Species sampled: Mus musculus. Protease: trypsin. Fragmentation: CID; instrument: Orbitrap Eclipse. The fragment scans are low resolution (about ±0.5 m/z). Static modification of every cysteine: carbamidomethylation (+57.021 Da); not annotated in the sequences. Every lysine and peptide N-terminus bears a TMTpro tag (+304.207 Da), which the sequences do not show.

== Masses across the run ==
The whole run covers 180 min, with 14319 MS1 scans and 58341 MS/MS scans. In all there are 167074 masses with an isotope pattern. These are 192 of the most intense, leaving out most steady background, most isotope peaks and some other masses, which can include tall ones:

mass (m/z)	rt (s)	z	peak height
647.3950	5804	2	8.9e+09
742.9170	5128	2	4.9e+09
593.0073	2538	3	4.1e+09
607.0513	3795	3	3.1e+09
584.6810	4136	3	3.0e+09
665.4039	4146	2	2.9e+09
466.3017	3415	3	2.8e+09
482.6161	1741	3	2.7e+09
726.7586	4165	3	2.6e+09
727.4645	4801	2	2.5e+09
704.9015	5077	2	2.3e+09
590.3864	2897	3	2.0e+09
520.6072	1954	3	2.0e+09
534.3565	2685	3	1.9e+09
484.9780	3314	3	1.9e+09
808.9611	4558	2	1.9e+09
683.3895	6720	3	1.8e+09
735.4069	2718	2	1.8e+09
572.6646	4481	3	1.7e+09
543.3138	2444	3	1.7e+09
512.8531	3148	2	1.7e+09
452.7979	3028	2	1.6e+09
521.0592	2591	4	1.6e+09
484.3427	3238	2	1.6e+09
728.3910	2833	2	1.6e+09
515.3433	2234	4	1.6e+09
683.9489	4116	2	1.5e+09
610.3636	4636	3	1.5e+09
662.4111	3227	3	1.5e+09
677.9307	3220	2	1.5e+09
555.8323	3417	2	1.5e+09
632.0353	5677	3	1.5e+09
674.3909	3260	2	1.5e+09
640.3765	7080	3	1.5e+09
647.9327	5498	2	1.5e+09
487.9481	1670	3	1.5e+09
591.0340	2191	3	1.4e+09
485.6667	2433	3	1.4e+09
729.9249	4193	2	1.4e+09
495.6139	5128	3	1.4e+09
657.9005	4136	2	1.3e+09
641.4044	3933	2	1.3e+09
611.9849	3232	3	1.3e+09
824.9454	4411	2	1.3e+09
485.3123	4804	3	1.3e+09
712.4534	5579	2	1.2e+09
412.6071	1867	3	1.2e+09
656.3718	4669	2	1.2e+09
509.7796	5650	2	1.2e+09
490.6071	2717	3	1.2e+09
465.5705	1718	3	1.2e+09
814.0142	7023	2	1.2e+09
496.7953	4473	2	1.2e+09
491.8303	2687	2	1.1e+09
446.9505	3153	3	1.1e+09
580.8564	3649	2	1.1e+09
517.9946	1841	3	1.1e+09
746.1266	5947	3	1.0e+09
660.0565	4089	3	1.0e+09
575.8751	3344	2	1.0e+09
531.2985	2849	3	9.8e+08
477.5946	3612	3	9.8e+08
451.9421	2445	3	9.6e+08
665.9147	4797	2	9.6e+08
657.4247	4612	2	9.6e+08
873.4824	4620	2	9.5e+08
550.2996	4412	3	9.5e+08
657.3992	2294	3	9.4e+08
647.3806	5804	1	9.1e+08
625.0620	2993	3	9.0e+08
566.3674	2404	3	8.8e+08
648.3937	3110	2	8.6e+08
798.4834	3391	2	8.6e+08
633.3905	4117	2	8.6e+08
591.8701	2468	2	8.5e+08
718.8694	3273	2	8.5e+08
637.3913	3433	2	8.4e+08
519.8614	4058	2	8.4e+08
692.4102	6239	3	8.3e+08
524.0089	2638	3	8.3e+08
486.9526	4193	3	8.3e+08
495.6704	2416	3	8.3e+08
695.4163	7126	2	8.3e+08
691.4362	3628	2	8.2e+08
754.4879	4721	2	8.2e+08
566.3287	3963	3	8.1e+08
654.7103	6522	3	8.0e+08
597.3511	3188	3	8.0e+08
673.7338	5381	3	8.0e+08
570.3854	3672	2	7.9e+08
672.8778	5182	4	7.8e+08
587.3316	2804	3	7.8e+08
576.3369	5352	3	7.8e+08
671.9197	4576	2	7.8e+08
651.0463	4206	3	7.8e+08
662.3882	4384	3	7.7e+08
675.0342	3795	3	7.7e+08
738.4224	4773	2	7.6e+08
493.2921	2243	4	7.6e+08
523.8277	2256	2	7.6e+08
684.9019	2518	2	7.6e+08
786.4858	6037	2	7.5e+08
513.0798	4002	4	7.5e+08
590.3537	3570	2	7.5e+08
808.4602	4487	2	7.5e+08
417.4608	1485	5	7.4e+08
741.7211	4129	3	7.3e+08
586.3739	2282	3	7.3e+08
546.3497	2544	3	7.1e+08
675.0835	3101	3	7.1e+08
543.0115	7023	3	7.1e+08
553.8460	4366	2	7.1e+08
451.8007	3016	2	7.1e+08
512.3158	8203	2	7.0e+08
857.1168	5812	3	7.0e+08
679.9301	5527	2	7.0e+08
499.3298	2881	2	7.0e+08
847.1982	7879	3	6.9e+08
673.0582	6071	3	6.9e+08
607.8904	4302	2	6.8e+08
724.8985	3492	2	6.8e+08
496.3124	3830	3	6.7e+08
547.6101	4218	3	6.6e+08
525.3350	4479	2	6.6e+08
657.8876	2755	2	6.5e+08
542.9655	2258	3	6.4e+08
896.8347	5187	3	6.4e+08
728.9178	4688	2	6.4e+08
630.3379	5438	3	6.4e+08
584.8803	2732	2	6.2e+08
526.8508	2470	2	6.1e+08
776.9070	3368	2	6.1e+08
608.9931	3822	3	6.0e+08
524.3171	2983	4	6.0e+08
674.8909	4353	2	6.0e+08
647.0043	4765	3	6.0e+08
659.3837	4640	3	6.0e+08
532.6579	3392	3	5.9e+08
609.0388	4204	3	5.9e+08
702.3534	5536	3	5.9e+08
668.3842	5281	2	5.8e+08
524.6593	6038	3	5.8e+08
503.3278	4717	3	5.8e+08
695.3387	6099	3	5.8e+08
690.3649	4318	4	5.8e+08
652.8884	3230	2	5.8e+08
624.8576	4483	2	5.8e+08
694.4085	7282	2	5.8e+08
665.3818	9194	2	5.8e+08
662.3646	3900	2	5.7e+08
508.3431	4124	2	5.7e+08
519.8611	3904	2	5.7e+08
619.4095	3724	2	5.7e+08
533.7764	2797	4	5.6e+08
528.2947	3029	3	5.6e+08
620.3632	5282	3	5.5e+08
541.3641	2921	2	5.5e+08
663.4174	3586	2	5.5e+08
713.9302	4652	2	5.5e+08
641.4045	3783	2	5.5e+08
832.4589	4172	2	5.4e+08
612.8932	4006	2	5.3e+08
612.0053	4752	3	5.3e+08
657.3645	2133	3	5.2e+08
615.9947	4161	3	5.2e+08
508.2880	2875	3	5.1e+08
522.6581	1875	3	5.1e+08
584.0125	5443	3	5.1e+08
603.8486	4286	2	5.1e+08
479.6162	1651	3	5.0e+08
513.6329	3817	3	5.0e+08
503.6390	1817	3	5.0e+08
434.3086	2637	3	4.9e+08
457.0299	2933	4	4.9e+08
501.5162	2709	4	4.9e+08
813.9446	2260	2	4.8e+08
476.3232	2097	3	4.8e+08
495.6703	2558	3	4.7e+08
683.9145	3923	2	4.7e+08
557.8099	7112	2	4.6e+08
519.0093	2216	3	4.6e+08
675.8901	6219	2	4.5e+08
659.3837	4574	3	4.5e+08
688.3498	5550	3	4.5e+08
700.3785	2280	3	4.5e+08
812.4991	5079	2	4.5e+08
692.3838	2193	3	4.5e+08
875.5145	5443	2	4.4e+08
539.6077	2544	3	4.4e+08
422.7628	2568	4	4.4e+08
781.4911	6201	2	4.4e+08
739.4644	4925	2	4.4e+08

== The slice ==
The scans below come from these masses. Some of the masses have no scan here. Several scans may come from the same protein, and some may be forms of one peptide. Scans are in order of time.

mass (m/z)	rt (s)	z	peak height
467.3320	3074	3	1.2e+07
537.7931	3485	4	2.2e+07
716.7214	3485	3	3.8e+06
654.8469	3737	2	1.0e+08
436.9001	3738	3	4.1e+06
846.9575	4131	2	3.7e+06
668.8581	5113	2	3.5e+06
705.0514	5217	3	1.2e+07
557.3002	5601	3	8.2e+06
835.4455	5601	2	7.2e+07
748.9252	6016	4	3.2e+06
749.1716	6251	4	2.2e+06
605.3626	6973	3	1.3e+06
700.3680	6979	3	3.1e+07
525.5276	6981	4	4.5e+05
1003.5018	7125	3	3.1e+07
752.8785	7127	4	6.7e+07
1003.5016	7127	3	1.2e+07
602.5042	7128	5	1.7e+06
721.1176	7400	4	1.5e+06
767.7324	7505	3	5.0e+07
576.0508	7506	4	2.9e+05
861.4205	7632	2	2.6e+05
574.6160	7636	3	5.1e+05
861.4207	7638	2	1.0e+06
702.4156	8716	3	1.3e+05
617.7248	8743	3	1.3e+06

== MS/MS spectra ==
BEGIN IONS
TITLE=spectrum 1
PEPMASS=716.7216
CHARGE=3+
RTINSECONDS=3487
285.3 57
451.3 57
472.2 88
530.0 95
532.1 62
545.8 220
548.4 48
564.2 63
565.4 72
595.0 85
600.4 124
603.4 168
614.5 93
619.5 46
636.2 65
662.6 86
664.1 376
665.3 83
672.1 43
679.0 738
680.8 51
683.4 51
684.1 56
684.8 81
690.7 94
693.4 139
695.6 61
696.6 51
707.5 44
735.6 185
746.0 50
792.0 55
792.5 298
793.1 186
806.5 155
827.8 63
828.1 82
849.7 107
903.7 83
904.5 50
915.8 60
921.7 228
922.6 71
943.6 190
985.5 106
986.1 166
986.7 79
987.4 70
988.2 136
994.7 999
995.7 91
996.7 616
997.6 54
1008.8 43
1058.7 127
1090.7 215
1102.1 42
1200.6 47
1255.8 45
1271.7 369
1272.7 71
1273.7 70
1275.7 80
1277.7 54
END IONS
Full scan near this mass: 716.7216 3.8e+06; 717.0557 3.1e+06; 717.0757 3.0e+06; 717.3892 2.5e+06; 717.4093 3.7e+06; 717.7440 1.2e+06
Labelled peaks: 451.3 (y_1 +K), 565.4 (y_2 +N), 921.7 (y_5 +EIN), 1058.7 (y_6 +H), 530.0 (y_6 2+), 603.4 (y_7 2+ +F), 672.1 (y_8 2+ +H), 693.4 (b_3 +VCE), 806.5 (b_4 +I), 943.6 (b_5 +H), 472.2 (b_5 2+), 1090.7 (b_6 +F), 545.8 (b_6 2+), 614.5 (b_7 2+ +H), 679.0 (b_8 2+ +E), 735.6 (b_9 2+ +I), 849.7 (b_11 2+ +NN), 548.4 (y_2-NH3), 792.5 (y_4 or b_10 2+), 922.6 (y_5 M+1)
Peptide: VCEIHFHEINNK
Assignment confidence: near certain, 99%
From: RNA-binding protein Musashi homolog 1 (Msi1, Q61474) (or a close relative)

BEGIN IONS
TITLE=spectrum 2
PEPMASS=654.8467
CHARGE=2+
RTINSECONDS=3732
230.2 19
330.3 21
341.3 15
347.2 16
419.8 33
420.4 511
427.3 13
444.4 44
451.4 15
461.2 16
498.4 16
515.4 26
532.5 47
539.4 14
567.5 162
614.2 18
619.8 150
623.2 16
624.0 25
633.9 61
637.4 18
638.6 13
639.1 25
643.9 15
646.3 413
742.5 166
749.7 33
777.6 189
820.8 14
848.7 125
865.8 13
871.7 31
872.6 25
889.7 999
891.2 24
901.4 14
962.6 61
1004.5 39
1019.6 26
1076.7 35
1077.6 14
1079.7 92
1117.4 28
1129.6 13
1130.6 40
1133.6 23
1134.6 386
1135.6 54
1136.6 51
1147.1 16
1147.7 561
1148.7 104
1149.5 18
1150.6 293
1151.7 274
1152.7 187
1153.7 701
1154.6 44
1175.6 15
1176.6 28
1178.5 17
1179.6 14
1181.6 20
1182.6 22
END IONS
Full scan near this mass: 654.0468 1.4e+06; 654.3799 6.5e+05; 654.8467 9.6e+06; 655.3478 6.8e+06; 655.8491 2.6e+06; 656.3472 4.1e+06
Labelled peaks: 532.5 (y_5), 742.5 (y_7 +PI), 889.7 (y_8 +F), 420.4 (b_1 +D), 567.5 (b_2 +F), 777.6 (b_4 +PI), 848.7 (b_5 +A), 962.6 (b_6 +N), 1019.6 (b_7 +G), 1134.6 (b_8 +D), 330.3 (y_3-NH3), 444.4 (y_4-NH3), 515.4 (y_5-NH3), 871.7 (y_8-H2O), 646.3 (precursor-H2O 2+), 1135.6 (b_8 M+1)
Peptide: DFPIANGDR
Assignment confidence: near certain, 99%
From: Carbonic anhydrase 2 (Ca2, P00920)

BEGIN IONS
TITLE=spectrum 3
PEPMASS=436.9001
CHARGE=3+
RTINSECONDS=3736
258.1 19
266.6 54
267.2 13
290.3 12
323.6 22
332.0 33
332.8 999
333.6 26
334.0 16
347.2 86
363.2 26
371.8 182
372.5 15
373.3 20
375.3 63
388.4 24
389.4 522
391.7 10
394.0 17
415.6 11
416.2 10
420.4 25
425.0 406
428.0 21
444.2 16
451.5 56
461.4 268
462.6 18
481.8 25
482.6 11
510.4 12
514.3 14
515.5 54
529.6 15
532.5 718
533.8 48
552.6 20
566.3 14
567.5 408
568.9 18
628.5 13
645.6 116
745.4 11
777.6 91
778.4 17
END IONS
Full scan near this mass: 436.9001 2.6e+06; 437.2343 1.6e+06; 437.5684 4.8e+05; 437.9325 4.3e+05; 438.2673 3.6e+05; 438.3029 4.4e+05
The same neutral mass as scan 2, in a different charge state and at about the same time. Recurring here: that scan's b_1, b_2, b_4 and y_5.
Labelled peaks: 347.2 (y_3 +GDR), 461.4 (y_4 +N), 532.5 (y_5 +A), 645.6 (y_6 +I), 323.6 (y_6 2+), 371.8 (y_7 2+ +P), 420.4 (b_1 +D), 567.5 (b_2 +F), 332.8 (b_3 2+ +P), 777.6 (b_4 +I), 389.4 (b_4 2+), 425.0 (b_5 2+ +A), 481.8 (b_6 2+ +N), 462.6 (y_4 M+1), 778.4 (b_4 M+1)
Peptide: DFPIANGDR
Assignment confidence: near certain, 99%
From: Carbonic anhydrase 2 (Ca2, P00920)

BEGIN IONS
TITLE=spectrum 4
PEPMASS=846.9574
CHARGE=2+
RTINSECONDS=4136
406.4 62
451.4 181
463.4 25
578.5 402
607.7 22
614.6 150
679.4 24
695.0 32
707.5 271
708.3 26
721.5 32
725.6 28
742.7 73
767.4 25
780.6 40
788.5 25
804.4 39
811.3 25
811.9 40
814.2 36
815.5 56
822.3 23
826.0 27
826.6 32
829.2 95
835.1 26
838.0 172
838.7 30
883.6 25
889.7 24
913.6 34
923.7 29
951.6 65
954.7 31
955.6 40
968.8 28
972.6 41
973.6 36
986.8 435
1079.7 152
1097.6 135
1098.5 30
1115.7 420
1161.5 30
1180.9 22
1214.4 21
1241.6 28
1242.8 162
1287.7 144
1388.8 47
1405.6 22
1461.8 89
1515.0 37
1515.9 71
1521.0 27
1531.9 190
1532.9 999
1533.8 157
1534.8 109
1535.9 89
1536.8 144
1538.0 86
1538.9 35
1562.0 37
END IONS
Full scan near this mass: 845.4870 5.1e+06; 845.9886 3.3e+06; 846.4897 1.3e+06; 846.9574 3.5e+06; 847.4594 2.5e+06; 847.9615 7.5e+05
Labelled peaks: 451.4 (y_1 +K), 614.6 (y_2 +Y), 889.7 (y_4 +FQ), 986.8 (y_5 +P), 1115.7 (y_6 +E), 1287.7 (y_8 +GD), 406.4 (b_1 +T), 463.4 (b_2 +G), 578.5 (b_3 +D), 707.5 (b_4 +E), 804.4 (b_5 +P), 951.6 (b_6 +F), 1079.7 (b_7 +Q), 1242.8 (b_8 +Y), 725.6 (y_3-NH3), 1097.6 (y_6-H2O), 923.7 (a_6), 838.0 (precursor-H2O 2+), 708.3 (b_4 M+1), 1098.5 (y_6-H2O M+1)
Peptide: TGDEPFQYK
Assignment confidence: near certain, 99%
From: Glutamine synthetase (Glul, P15105)

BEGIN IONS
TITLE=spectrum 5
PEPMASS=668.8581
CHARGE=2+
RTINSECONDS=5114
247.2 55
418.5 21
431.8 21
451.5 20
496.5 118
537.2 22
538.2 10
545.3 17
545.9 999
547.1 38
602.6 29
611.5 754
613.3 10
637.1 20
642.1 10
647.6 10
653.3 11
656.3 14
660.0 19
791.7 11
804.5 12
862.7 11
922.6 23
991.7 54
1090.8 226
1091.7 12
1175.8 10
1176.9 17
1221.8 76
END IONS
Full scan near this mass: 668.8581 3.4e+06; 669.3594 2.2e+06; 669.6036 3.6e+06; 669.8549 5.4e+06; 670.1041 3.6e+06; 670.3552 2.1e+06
Labelled peaks: 247.2 (y_2 +MP), 418.5 (b_1 +I), 791.7 (b_5), 862.7 (b_6 +A), 991.7 (b_7 +E), 496.5 (b_7 2+), 1090.8 (b_8 +V), 1221.8 (b_9 +M), 1091.7 (b_8 M+1)
Peptide: ITGTNAEVMP
Assignment confidence: near certain, 99%
From: Glutamine synthetase (Glul, P15105)

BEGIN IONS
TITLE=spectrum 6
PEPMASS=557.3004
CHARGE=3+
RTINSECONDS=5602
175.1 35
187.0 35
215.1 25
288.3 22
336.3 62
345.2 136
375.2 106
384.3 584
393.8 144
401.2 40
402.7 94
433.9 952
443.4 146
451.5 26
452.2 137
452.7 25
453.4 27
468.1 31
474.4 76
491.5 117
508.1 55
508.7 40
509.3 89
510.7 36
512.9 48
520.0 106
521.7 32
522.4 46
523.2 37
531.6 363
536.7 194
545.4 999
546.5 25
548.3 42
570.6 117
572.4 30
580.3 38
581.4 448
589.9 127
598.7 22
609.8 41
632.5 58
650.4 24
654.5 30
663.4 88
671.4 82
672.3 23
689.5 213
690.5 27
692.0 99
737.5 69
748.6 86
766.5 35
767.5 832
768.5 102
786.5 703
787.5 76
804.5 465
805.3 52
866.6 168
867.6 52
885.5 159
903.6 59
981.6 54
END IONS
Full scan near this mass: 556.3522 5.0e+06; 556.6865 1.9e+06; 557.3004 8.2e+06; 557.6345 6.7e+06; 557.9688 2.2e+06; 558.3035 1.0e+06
Labelled peaks: 288.3 (y_2 +LR), 474.4 (y_4 +EG), 531.6 (y_5 +G), 632.5 (y_6 +T), 689.5 (y_7 +G), 804.5 (y_8 +D), 402.7 (y_8 2+), 903.6 (y_9 +V), 452.2 (y_9 2+), 545.4 (y_10 2+ +W), 581.4 (b_2 +YI), 767.5 (b_3 +W), 384.3 (b_3 2+), 866.6 (b_4 +V), 433.9 (b_4 2+), 981.6 (b_5 +D), 491.5 (b_5 2+), 520.0 (b_6 2+ +G), 570.6 (b_7 2+ +T), 663.4 (b_9 2+ +GE), 692.0 (b_10 2+ +G), 748.6 (b_11 2+ +L), 671.4 (y_7-H2O), 393.8 (y_8-H2O 2+), 885.5 (y_9-H2O), 443.4 (y_9-H2O 2+), 589.9 (b_8-H2O 2+), 345.2 (y_3 or y_7 2+), 672.3 (y_7-H2O M+1), 690.5 (y_7 M+1), 768.5 (b_3 M+1), 867.6 (b_4 M+1)
Peptide: YIWVDGTGEGLR
Assignment confidence: near certain, 99%
From: Glutamine synthetase (Glul, P15105)

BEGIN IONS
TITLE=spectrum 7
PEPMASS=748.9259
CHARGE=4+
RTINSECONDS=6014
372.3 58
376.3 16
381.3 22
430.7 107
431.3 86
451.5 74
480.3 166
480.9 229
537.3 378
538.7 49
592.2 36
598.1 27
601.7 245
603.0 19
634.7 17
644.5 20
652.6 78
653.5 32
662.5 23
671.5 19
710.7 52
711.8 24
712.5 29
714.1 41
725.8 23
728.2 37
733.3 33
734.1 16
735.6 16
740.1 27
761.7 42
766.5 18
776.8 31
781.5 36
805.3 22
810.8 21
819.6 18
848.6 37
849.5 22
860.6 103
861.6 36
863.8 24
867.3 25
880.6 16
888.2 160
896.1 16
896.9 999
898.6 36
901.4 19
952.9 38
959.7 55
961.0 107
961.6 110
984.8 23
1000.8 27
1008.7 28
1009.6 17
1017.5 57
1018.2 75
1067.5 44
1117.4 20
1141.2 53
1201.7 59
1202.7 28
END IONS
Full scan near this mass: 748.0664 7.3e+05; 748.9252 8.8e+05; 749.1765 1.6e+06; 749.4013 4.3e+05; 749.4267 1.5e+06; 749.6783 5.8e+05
Labelled peaks: 451.5 (y_1 +K), 652.6 (y_3 +NS), 880.6 (y_5 +EV), 1008.7 (y_6 +Q), 712.5 (y_10 2+), 896.9 (y_14 2+), 961.0 (y_15 2+ +E), 662.5 (b_4), 761.7 (b_5 +V), 860.6 (b_6 +V), 959.7 (b_7 +V), 537.3 (b_8 2+ +L), 601.7 (b_9 2+ +E), 644.5 (b_4-H2O), 653.5 (y_3 M+1), 861.6 (b_6 M+1), 1009.6 (y_6 M+1)
Peptide: AQASVVVLEPGTIQTSVQEVNSK
Assignment confidence: near certain, 99%
From: Basigin (Bsg, P18572)

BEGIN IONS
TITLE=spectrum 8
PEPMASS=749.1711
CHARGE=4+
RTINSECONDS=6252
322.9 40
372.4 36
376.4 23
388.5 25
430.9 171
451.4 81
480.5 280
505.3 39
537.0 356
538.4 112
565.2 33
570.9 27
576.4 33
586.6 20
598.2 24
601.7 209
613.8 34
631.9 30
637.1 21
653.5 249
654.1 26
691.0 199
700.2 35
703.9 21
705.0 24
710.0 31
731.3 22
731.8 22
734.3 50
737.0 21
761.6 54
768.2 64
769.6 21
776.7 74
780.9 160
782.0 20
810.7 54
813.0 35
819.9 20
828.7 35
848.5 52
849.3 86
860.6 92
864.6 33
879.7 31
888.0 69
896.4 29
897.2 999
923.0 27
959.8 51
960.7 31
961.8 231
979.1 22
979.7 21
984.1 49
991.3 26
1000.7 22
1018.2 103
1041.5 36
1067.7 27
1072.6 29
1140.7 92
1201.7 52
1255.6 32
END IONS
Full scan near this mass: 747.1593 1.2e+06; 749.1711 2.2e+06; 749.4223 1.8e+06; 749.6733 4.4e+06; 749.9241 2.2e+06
Against scan 7, this peptide measures about 0.98 Da heavier. The peaks in common include scan 7's b_5, b_6, b_7, b_8 2+, y_1 and y_14 2+.
Labelled peaks: 451.4 (y_1 +K), 538.4 (y_2 +S), 653.5 (y_3 +N[+0.9840]), 505.3 (y_6 2+ +QEV), 769.6 (y_11 2+), 848.5 (y_13 2+ +GT), 897.2 (y_14 2+ +P), 961.8 (y_15 2+ +E), 1018.2 (y_16 2+ +L), 1067.7 (y_17 2+ +V), 376.4 (b_1 +A), 761.6 (b_5), 860.6 (b_6 +V), 430.9 (b_6 2+), 959.8 (b_7 +V), 480.5 (b_7 2+), 537.0 (b_8 2+ +L), 1201.7 (b_9 +E), 960.7 (b_7 M+1)
Peptide: AQASVVVLEPGTIQTSVQEVN[+0.9840]SK
Assignment confidence: near certain, 98%
From: Basigin (Bsg, P18572)

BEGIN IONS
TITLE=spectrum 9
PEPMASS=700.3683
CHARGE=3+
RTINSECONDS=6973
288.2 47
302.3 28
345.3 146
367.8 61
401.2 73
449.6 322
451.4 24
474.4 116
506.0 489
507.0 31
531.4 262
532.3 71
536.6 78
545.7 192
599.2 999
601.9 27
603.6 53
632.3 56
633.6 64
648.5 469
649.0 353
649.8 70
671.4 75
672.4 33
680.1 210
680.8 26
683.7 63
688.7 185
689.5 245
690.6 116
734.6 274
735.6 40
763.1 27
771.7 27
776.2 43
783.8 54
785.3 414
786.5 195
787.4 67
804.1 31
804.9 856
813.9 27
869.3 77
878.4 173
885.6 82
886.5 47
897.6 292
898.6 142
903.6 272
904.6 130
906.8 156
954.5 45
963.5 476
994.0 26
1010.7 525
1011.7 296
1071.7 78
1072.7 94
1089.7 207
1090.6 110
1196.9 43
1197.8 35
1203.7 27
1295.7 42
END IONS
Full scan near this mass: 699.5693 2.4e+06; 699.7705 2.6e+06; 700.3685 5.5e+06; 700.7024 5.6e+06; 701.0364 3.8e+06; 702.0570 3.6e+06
Relative to scan 6, the neutral mass is about 429.20 Da heavier. Recurring here: scan 6's y_2, y_4, y_5, y_6, y_7, y_9 and y_10 2+. Shifted by that mass, divided by the ion's charge: that scan's b_2 to 1010.7 (b_6 here), b_3 to 1196.9 (b_7 here), b_3 2+ to 599.2 (b_7 2+ here), b_4 to 1295.7 (b_8 here), b_4 2+ to 648.5 (b_8 2+ here).
Labelled peaks: 288.2 (y_2 +LR), 345.3 (y_3 +G), 474.4 (y_4 +E), 531.4 (y_5 +G), 632.3 (y_6 +T), 689.5 (y_7 +G), 903.6 (y_9 +VD), 1089.7 (y_10 +W), 545.7 (y_10 2+), 601.9 (y_11 2+ +I), 683.7 (y_12 2+ +Y), 603.6 (b_3 +VQA), 897.6 (b_5 +MY), 449.6 (b_5 2+), 1010.7 (b_6 +I), 506.0 (b_6 2+), 1196.9 (b_7 +W), 599.2 (b_7 2+), 1295.7 (b_8 +V), 648.5 (b_8 2+), 785.3 (b_11 2+ +DGT), 878.4 (b_13 2+ +GE), 906.8 (b_14 2+ +G), 963.5 (b_15 2+ +L), 671.4 (y_7-H2O), 885.6 (y_9-H2O), 1071.7 (y_10-H2O), 804.9 (b_12-H2O 2+), 869.3 (b_13-H2O 2+), 734.6 (b_4 or b_10 2+), 532.3 (y_5 M+1), 672.4 (y_7-H2O M+1), 690.6 (y_7 M+1), 898.6 (b_5 M+1), 904.6 (y_9 M+1), 1011.7 (b_6 M+1), 1090.6 (y_10 M+1), 1197.8 (b_7 M+1)
Peptide: VQAMYIWVDGTGEGLR
Assignment confidence: near certain, 99%
From: Glutamine synthetase (Glul, P15105)

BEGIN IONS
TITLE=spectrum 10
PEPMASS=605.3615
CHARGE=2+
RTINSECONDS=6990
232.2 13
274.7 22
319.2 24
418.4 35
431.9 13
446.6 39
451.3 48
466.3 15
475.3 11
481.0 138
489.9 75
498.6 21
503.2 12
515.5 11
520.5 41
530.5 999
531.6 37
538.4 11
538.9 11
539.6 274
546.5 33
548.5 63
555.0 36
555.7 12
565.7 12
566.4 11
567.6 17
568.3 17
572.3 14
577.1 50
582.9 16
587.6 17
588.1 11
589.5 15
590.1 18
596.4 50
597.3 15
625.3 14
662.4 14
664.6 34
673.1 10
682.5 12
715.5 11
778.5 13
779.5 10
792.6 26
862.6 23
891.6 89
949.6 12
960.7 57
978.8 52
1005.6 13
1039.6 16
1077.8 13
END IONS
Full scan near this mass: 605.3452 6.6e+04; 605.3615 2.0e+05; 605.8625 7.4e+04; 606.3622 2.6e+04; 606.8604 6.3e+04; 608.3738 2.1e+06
Labelled peaks: 319.2 (y_3 +SVN), 546.5 (y_6 +GGL), 792.6 (y_8 +FV), 418.4 (b_1 +I), 664.6 (b_3 +FV), 891.6 (b_6 +GGL), 978.8 (b_7 +S), 960.7 (b_7-H2O)
Peptide: IFVGGLSVN
Assignment confidence: very likely, 90%
From: RNA-binding protein Musashi homolog 1 (Msi1, Q61474)

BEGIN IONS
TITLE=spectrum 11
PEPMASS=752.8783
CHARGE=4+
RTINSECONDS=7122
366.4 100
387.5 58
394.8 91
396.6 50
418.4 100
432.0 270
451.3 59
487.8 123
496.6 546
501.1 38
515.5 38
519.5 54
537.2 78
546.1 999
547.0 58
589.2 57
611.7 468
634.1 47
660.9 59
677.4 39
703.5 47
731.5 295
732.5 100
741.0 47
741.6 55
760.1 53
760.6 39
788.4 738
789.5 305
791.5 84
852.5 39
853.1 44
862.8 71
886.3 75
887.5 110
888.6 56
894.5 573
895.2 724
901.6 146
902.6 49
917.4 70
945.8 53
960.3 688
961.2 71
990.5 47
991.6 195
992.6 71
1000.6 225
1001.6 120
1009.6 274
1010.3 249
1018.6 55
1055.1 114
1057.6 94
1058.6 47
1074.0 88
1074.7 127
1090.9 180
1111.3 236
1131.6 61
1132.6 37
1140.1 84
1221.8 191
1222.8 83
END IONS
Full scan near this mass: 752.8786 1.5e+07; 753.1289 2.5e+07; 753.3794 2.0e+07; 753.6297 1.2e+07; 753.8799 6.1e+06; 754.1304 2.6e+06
Against scan 5, the neutral mass is about 1671.78 Da heavier. Recurring here: that scan's b_1, b_5, b_6, b_7, b_7 2+, b_8 and b_9.
Labelled peaks: 731.5 (y_6), 366.4 (y_6 2+), 788.4 (y_7 +G), 394.8 (y_7 2+), 901.6 (y_8 +I), 451.3 (y_8 2+), 515.5 (y_9 2+ +Q), 894.5 (y_15 2+), 960.3 (y_16 2+ +M), 1009.6 (y_17 2+ +V), 1074.0 (y_18 2+ +E), 418.4 (b_1 +I), 519.5 (b_2 +T), 677.4 (b_4 +GT), 791.5 (b_5 +N), 862.8 (b_6 +A), 432.0 (b_6 2+), 991.6 (b_7 +E), 496.6 (b_7 2+), 1090.9 (b_8 +V), 546.1 (b_8 2+), 1221.8 (b_9 +M), 611.7 (b_9 2+), 852.5 (b_13 2+), 1111.3 (b_17 2+), 1000.6 (y_17-H2O 2+), 732.5 (y_6 M+1), 789.5 (y_7 M+1), 902.6 (y_8 M+1), 992.6 (b_7 M+1), 1222.8 (b_9 M+1)
Peptide: ITGTNAEVMPAQWEFQIGPCEGIR
Assignment confidence: near certain, 99%
From: Glutamine synthetase (Glul, P15105)

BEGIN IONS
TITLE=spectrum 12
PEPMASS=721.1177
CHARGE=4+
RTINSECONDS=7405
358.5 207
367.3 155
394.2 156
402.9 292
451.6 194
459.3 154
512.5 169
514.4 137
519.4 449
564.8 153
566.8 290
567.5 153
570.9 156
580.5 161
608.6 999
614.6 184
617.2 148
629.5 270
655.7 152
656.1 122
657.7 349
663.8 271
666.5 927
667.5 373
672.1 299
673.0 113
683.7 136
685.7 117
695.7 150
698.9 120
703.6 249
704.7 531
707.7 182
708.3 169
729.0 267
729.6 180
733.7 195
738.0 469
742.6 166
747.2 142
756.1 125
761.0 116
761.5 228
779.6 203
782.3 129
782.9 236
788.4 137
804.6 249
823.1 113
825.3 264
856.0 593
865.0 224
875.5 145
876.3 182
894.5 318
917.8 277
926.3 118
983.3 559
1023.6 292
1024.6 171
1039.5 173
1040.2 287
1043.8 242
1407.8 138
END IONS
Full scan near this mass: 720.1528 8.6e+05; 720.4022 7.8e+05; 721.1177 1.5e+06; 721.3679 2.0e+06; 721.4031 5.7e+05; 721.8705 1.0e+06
Labelled peaks: 519.4 (y_4), 666.5 (y_5 +F), 779.6 (y_6 +I), 894.5 (y_7 +D), 1023.6 (y_8 +E), 512.5 (y_8 2+), 656.1 (y_11 2+ +SSI), 1407.8 (y_12 +P), 704.7 (y_12 2+), 761.0 (y_13 2+ +I), 825.3 (y_14 2+ +Q), 875.5 (y_15 2+ +T), 926.3 (y_16 2+ +T), 983.3 (y_17 2+ +N), 1039.5 (y_18 2+ +L), 804.6 (b_5), 738.0 (b_11 2+), 667.5 (y_5 M+1), 1024.6 (y_8 M+1)
Peptide: NVNTALNTTQIPSSIEDIFNDDR
Assignment confidence: near certain, 99%
From: NEDD8-activating enzyme E1 regulatory subunit (Nae1, Q8VBW6)

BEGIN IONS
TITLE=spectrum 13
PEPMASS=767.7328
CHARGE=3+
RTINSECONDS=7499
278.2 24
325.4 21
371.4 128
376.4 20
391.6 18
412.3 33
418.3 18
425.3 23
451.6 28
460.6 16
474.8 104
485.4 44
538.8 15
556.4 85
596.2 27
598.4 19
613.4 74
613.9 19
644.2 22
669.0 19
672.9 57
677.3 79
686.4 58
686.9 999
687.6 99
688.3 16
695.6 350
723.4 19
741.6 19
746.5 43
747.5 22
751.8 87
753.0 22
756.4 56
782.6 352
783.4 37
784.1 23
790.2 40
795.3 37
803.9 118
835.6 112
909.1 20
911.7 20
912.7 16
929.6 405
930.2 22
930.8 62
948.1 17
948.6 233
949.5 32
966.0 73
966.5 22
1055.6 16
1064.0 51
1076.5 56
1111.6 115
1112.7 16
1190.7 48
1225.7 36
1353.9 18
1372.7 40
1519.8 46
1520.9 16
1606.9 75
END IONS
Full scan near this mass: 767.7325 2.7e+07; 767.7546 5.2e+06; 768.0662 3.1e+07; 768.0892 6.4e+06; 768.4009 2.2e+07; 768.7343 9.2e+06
Labelled peaks: 371.4 (y_3 +PVR), 485.4 (y_4 +N), 598.4 (y_5 +L), 695.6 (y_6 +P), 782.6 (y_7 +S), 929.6 (y_8 +F), 1190.7 (y_10 +NF), 596.2 (y_10 2+), 1353.9 (y_11 +Y), 376.4 (b_1 +A), 835.6 (b_5), 948.6 (b_6 +I), 474.8 (b_6 2+), 1111.6 (b_7 +Y), 556.4 (b_7 2+), 1225.7 (b_8 +N), 613.4 (b_8 2+), 1372.7 (b_9 +F), 686.9 (b_9 2+), 1519.8 (b_10 +F), 1606.9 (b_11 +S), 803.9 (b_11 2+), 909.1 (b_13 2+ +PL), 966.0 (b_14 2+ +N), 1064.0 (b_16 2+ +PV), 751.8 (b_10-H2O 2+), 783.4 (y_7 M+1), 949.5 (b_6 M+1), 1112.7 (b_7 M+1), 1520.9 (b_10 M+1)
Peptide: ATENDIYNFFSPLNPVR
Assignment confidence: near certain, 99%
From: Heterogeneous nuclear ribonucleoprotein F (Hnrnpf, Q9Z2X1) (or a close relative)

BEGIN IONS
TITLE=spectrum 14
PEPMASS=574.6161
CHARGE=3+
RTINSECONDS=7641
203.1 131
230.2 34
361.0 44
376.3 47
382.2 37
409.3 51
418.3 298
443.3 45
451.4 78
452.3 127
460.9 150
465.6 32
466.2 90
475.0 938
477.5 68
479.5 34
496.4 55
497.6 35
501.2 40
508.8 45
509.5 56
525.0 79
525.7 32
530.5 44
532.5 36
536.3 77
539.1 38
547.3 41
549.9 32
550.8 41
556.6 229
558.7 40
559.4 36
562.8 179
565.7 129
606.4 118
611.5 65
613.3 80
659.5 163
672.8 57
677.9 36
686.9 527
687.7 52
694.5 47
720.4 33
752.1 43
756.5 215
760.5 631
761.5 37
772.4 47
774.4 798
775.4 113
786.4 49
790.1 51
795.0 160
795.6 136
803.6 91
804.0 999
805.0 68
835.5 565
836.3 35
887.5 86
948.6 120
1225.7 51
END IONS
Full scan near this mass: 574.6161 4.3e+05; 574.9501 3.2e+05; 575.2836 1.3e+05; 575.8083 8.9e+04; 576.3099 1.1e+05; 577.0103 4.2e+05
Compared with scan 13, the neutral mass is about 579.35 Da lighter. Shared peaks include that scan's b_5, b_6, b_6 2+, b_7 2+, b_8, b_8 2+, b_9 2+ and b_11 2+. Shifted by that mass: that scan's y_7 to 203.1 (y_2 here), y_10 to 611.5 (y_5 here), y_11 to 774.4 (y_6 here).
Labelled peaks: 203.1 (y_2 +SP), 611.5 (y_5 +NFF), 774.4 (y_6 +Y), 887.5 (y_7 +I), 376.3 (b_1 +A), 477.5 (b_2 +T), 606.4 (b_3 +E), 720.4 (b_4 +N), 835.5 (b_5 +D), 418.3 (b_5 2+), 948.6 (b_6 +I), 475.0 (b_6 2+), 556.6 (b_7 2+ +Y), 1225.7 (b_8 +N), 613.3 (b_8 2+), 686.9 (b_9 2+ +F), 760.5 (b_10 2+ +F), 804.0 (b_11 2+ +S), 756.5 (y_6-H2O), 547.3 (b_7-H2O 2+), 677.9 (b_9-H2O 2+), 795.0 (b_11-H2O 2+), 775.4 (y_6 M+1), 836.3 (b_5 M+1)
Peptide: ATENDIYNFFSP
Assignment confidence: near certain, 99%
From: Heterogeneous nuclear ribonucleoprotein F (Hnrnpf, Q9Z2X1) (or a close relative)

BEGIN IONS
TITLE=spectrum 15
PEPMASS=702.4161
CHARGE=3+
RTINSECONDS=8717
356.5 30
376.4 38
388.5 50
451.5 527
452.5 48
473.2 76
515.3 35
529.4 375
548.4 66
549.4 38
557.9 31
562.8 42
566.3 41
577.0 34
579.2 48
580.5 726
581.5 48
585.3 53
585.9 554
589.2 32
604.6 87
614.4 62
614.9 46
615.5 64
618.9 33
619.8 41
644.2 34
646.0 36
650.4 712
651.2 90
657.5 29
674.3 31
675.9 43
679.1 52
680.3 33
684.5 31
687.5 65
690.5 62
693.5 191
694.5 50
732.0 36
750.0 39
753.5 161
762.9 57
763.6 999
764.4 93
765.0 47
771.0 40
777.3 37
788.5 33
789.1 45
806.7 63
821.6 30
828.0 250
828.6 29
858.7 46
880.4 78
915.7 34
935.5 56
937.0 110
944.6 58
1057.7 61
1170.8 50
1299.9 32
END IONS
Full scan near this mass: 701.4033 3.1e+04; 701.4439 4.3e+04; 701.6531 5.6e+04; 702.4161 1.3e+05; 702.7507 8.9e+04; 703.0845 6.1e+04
Labelled peaks: 451.5 (y_1 +K), 580.5 (y_2 +E), 693.5 (y_3 +L), 806.7 (y_4 +L), 646.0 (y_8 2+), 376.4 (b_1 +A), 604.6 (b_3 +DL), 944.6 (b_6 +PNE), 1057.7 (b_7 +L), 529.4 (b_7 2+), 1170.8 (b_8 +I), 585.9 (b_8 2+), 1299.9 (b_9 +E), 650.4 (b_9 2+), 763.6 (b_11 2+ +LL), 828.0 (b_12 2+ +E), 452.5 (y_1 M+1), 694.5 (y_3 M+1)
Peptide: ADLPNELIELLEK
Assignment confidence: near certain, 99%
From: Clathrin heavy chain 1 (Cltc, Q68FD5)

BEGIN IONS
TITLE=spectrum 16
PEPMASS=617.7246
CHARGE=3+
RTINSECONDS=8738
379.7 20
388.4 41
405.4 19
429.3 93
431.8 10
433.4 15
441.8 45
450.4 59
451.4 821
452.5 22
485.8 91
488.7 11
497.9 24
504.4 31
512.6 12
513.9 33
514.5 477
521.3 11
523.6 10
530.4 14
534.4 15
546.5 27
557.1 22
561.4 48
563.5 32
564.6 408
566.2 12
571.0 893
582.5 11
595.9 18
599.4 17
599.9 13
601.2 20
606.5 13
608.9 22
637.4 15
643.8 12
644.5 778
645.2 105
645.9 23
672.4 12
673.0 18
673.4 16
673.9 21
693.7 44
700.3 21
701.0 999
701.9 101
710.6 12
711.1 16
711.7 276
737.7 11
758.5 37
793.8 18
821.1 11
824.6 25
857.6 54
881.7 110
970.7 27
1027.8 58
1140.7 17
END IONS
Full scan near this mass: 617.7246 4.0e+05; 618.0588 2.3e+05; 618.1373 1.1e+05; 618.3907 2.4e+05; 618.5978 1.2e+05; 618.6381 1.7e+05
Labelled peaks: 451.4 (y_1 +K), 564.6 (y_2 +L), 711.7 (y_3 +F), 824.6 (y_4 +I), 881.7 (y_5 +G), 497.9 (y_6 2+ +L), 758.5 (b_5), 857.6 (b_6 +V), 429.3 (b_6 2+), 970.7 (b_7 +L), 485.8 (b_7 2+), 1027.8 (b_8 +G), 514.5 (b_8 2+), 571.0 (b_9 2+ +I), 644.5 (b_10 2+ +F), 701.0 (b_11 2+ +L), 452.5 (y_1 M+1)
Peptide: PDGLAVLGIFLK
Assignment confidence: near certain, 99%
From: Carbonic anhydrase 2 (Ca2, P00920)

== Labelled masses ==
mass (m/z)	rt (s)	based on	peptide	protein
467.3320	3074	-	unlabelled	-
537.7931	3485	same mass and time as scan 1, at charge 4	VCEIHFHEINNK	Msi1 (or a close relative)
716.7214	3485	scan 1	VCEIHFHEINNK	Msi1 (or a close relative)
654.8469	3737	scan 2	DFPIANGDR	Ca2
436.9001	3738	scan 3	DFPIANGDR	Ca2
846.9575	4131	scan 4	TGDEPFQYK	Glul
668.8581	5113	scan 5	ITGTNAEVMP	Glul
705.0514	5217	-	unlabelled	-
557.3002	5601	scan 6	YIWVDGTGEGLR	Glul
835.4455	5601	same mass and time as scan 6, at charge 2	YIWVDGTGEGLR	Glul
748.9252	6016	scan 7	AQASVVVLEPGTIQTSVQEVNSK	Bsg
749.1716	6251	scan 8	AQASVVVLEPGTIQTSVQEVN[+0.9840]SK	Bsg
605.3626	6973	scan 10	IFVGGLSVN	Msi1
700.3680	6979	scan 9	VQAMYIWVDGTGEGLR	Glul
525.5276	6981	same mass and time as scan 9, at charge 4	VQAMYIWVDGTGEGLR	Glul
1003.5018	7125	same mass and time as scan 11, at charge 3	ITGTNAEVMPAQWEFQIGPCEGIR	Glul
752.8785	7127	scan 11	ITGTNAEVMPAQWEFQIGPCEGIR	Glul
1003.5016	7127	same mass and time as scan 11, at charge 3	ITGTNAEVMPAQWEFQIGPCEGIR	Glul
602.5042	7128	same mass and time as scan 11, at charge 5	ITGTNAEVMPAQWEFQIGPCEGIR	Glul
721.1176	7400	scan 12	NVNTALNTTQIPSSIEDIFNDDR	Nae1
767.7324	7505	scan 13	ATENDIYNFFSPLNPVR	Hnrnpf (or a close relative)
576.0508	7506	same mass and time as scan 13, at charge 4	ATENDIYNFFSPLNPVR	Hnrnpf (or a close relative)
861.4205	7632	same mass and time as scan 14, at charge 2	ATENDIYNFFSP	Hnrnpf (or a close relative)
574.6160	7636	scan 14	ATENDIYNFFSP	Hnrnpf (or a close relative)
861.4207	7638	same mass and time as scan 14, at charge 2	ATENDIYNFFSP	Hnrnpf (or a close relative)
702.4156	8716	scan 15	ADLPNELIELLEK	Cltc
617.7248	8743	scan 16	PDGLAVLGIFLK	Ca2

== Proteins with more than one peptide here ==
- Scans 1 and 10: 2 peptides of RNA-binding protein Musashi homolog 1 (Msi1, Q61474). These scans cover residues 111-119 and 166-177 of its 362 residues. 1 of the peptides could also come from a close relative.
- Scans 2, 3 and 16: 2 peptides of Carbonic anhydrase 2 (Ca2, P00920). These scans cover residues 19-27 and 137-148 of its 260 residues.
- Scans 4, 5, 6, 9 and 11: 5 peptides of Glutamine synthetase (Glul, P15105). These scans cover residues 26-41, 190-213 and 364-372 of its 373 residues.
- Scans 13 and 14: 2 peptides of Heterogeneous nuclear ribonucleoprotein F (Hnrnpf, Q9Z2X1). These scans cover residues 300-316 of its 415 residues. Each could also come from a close relative.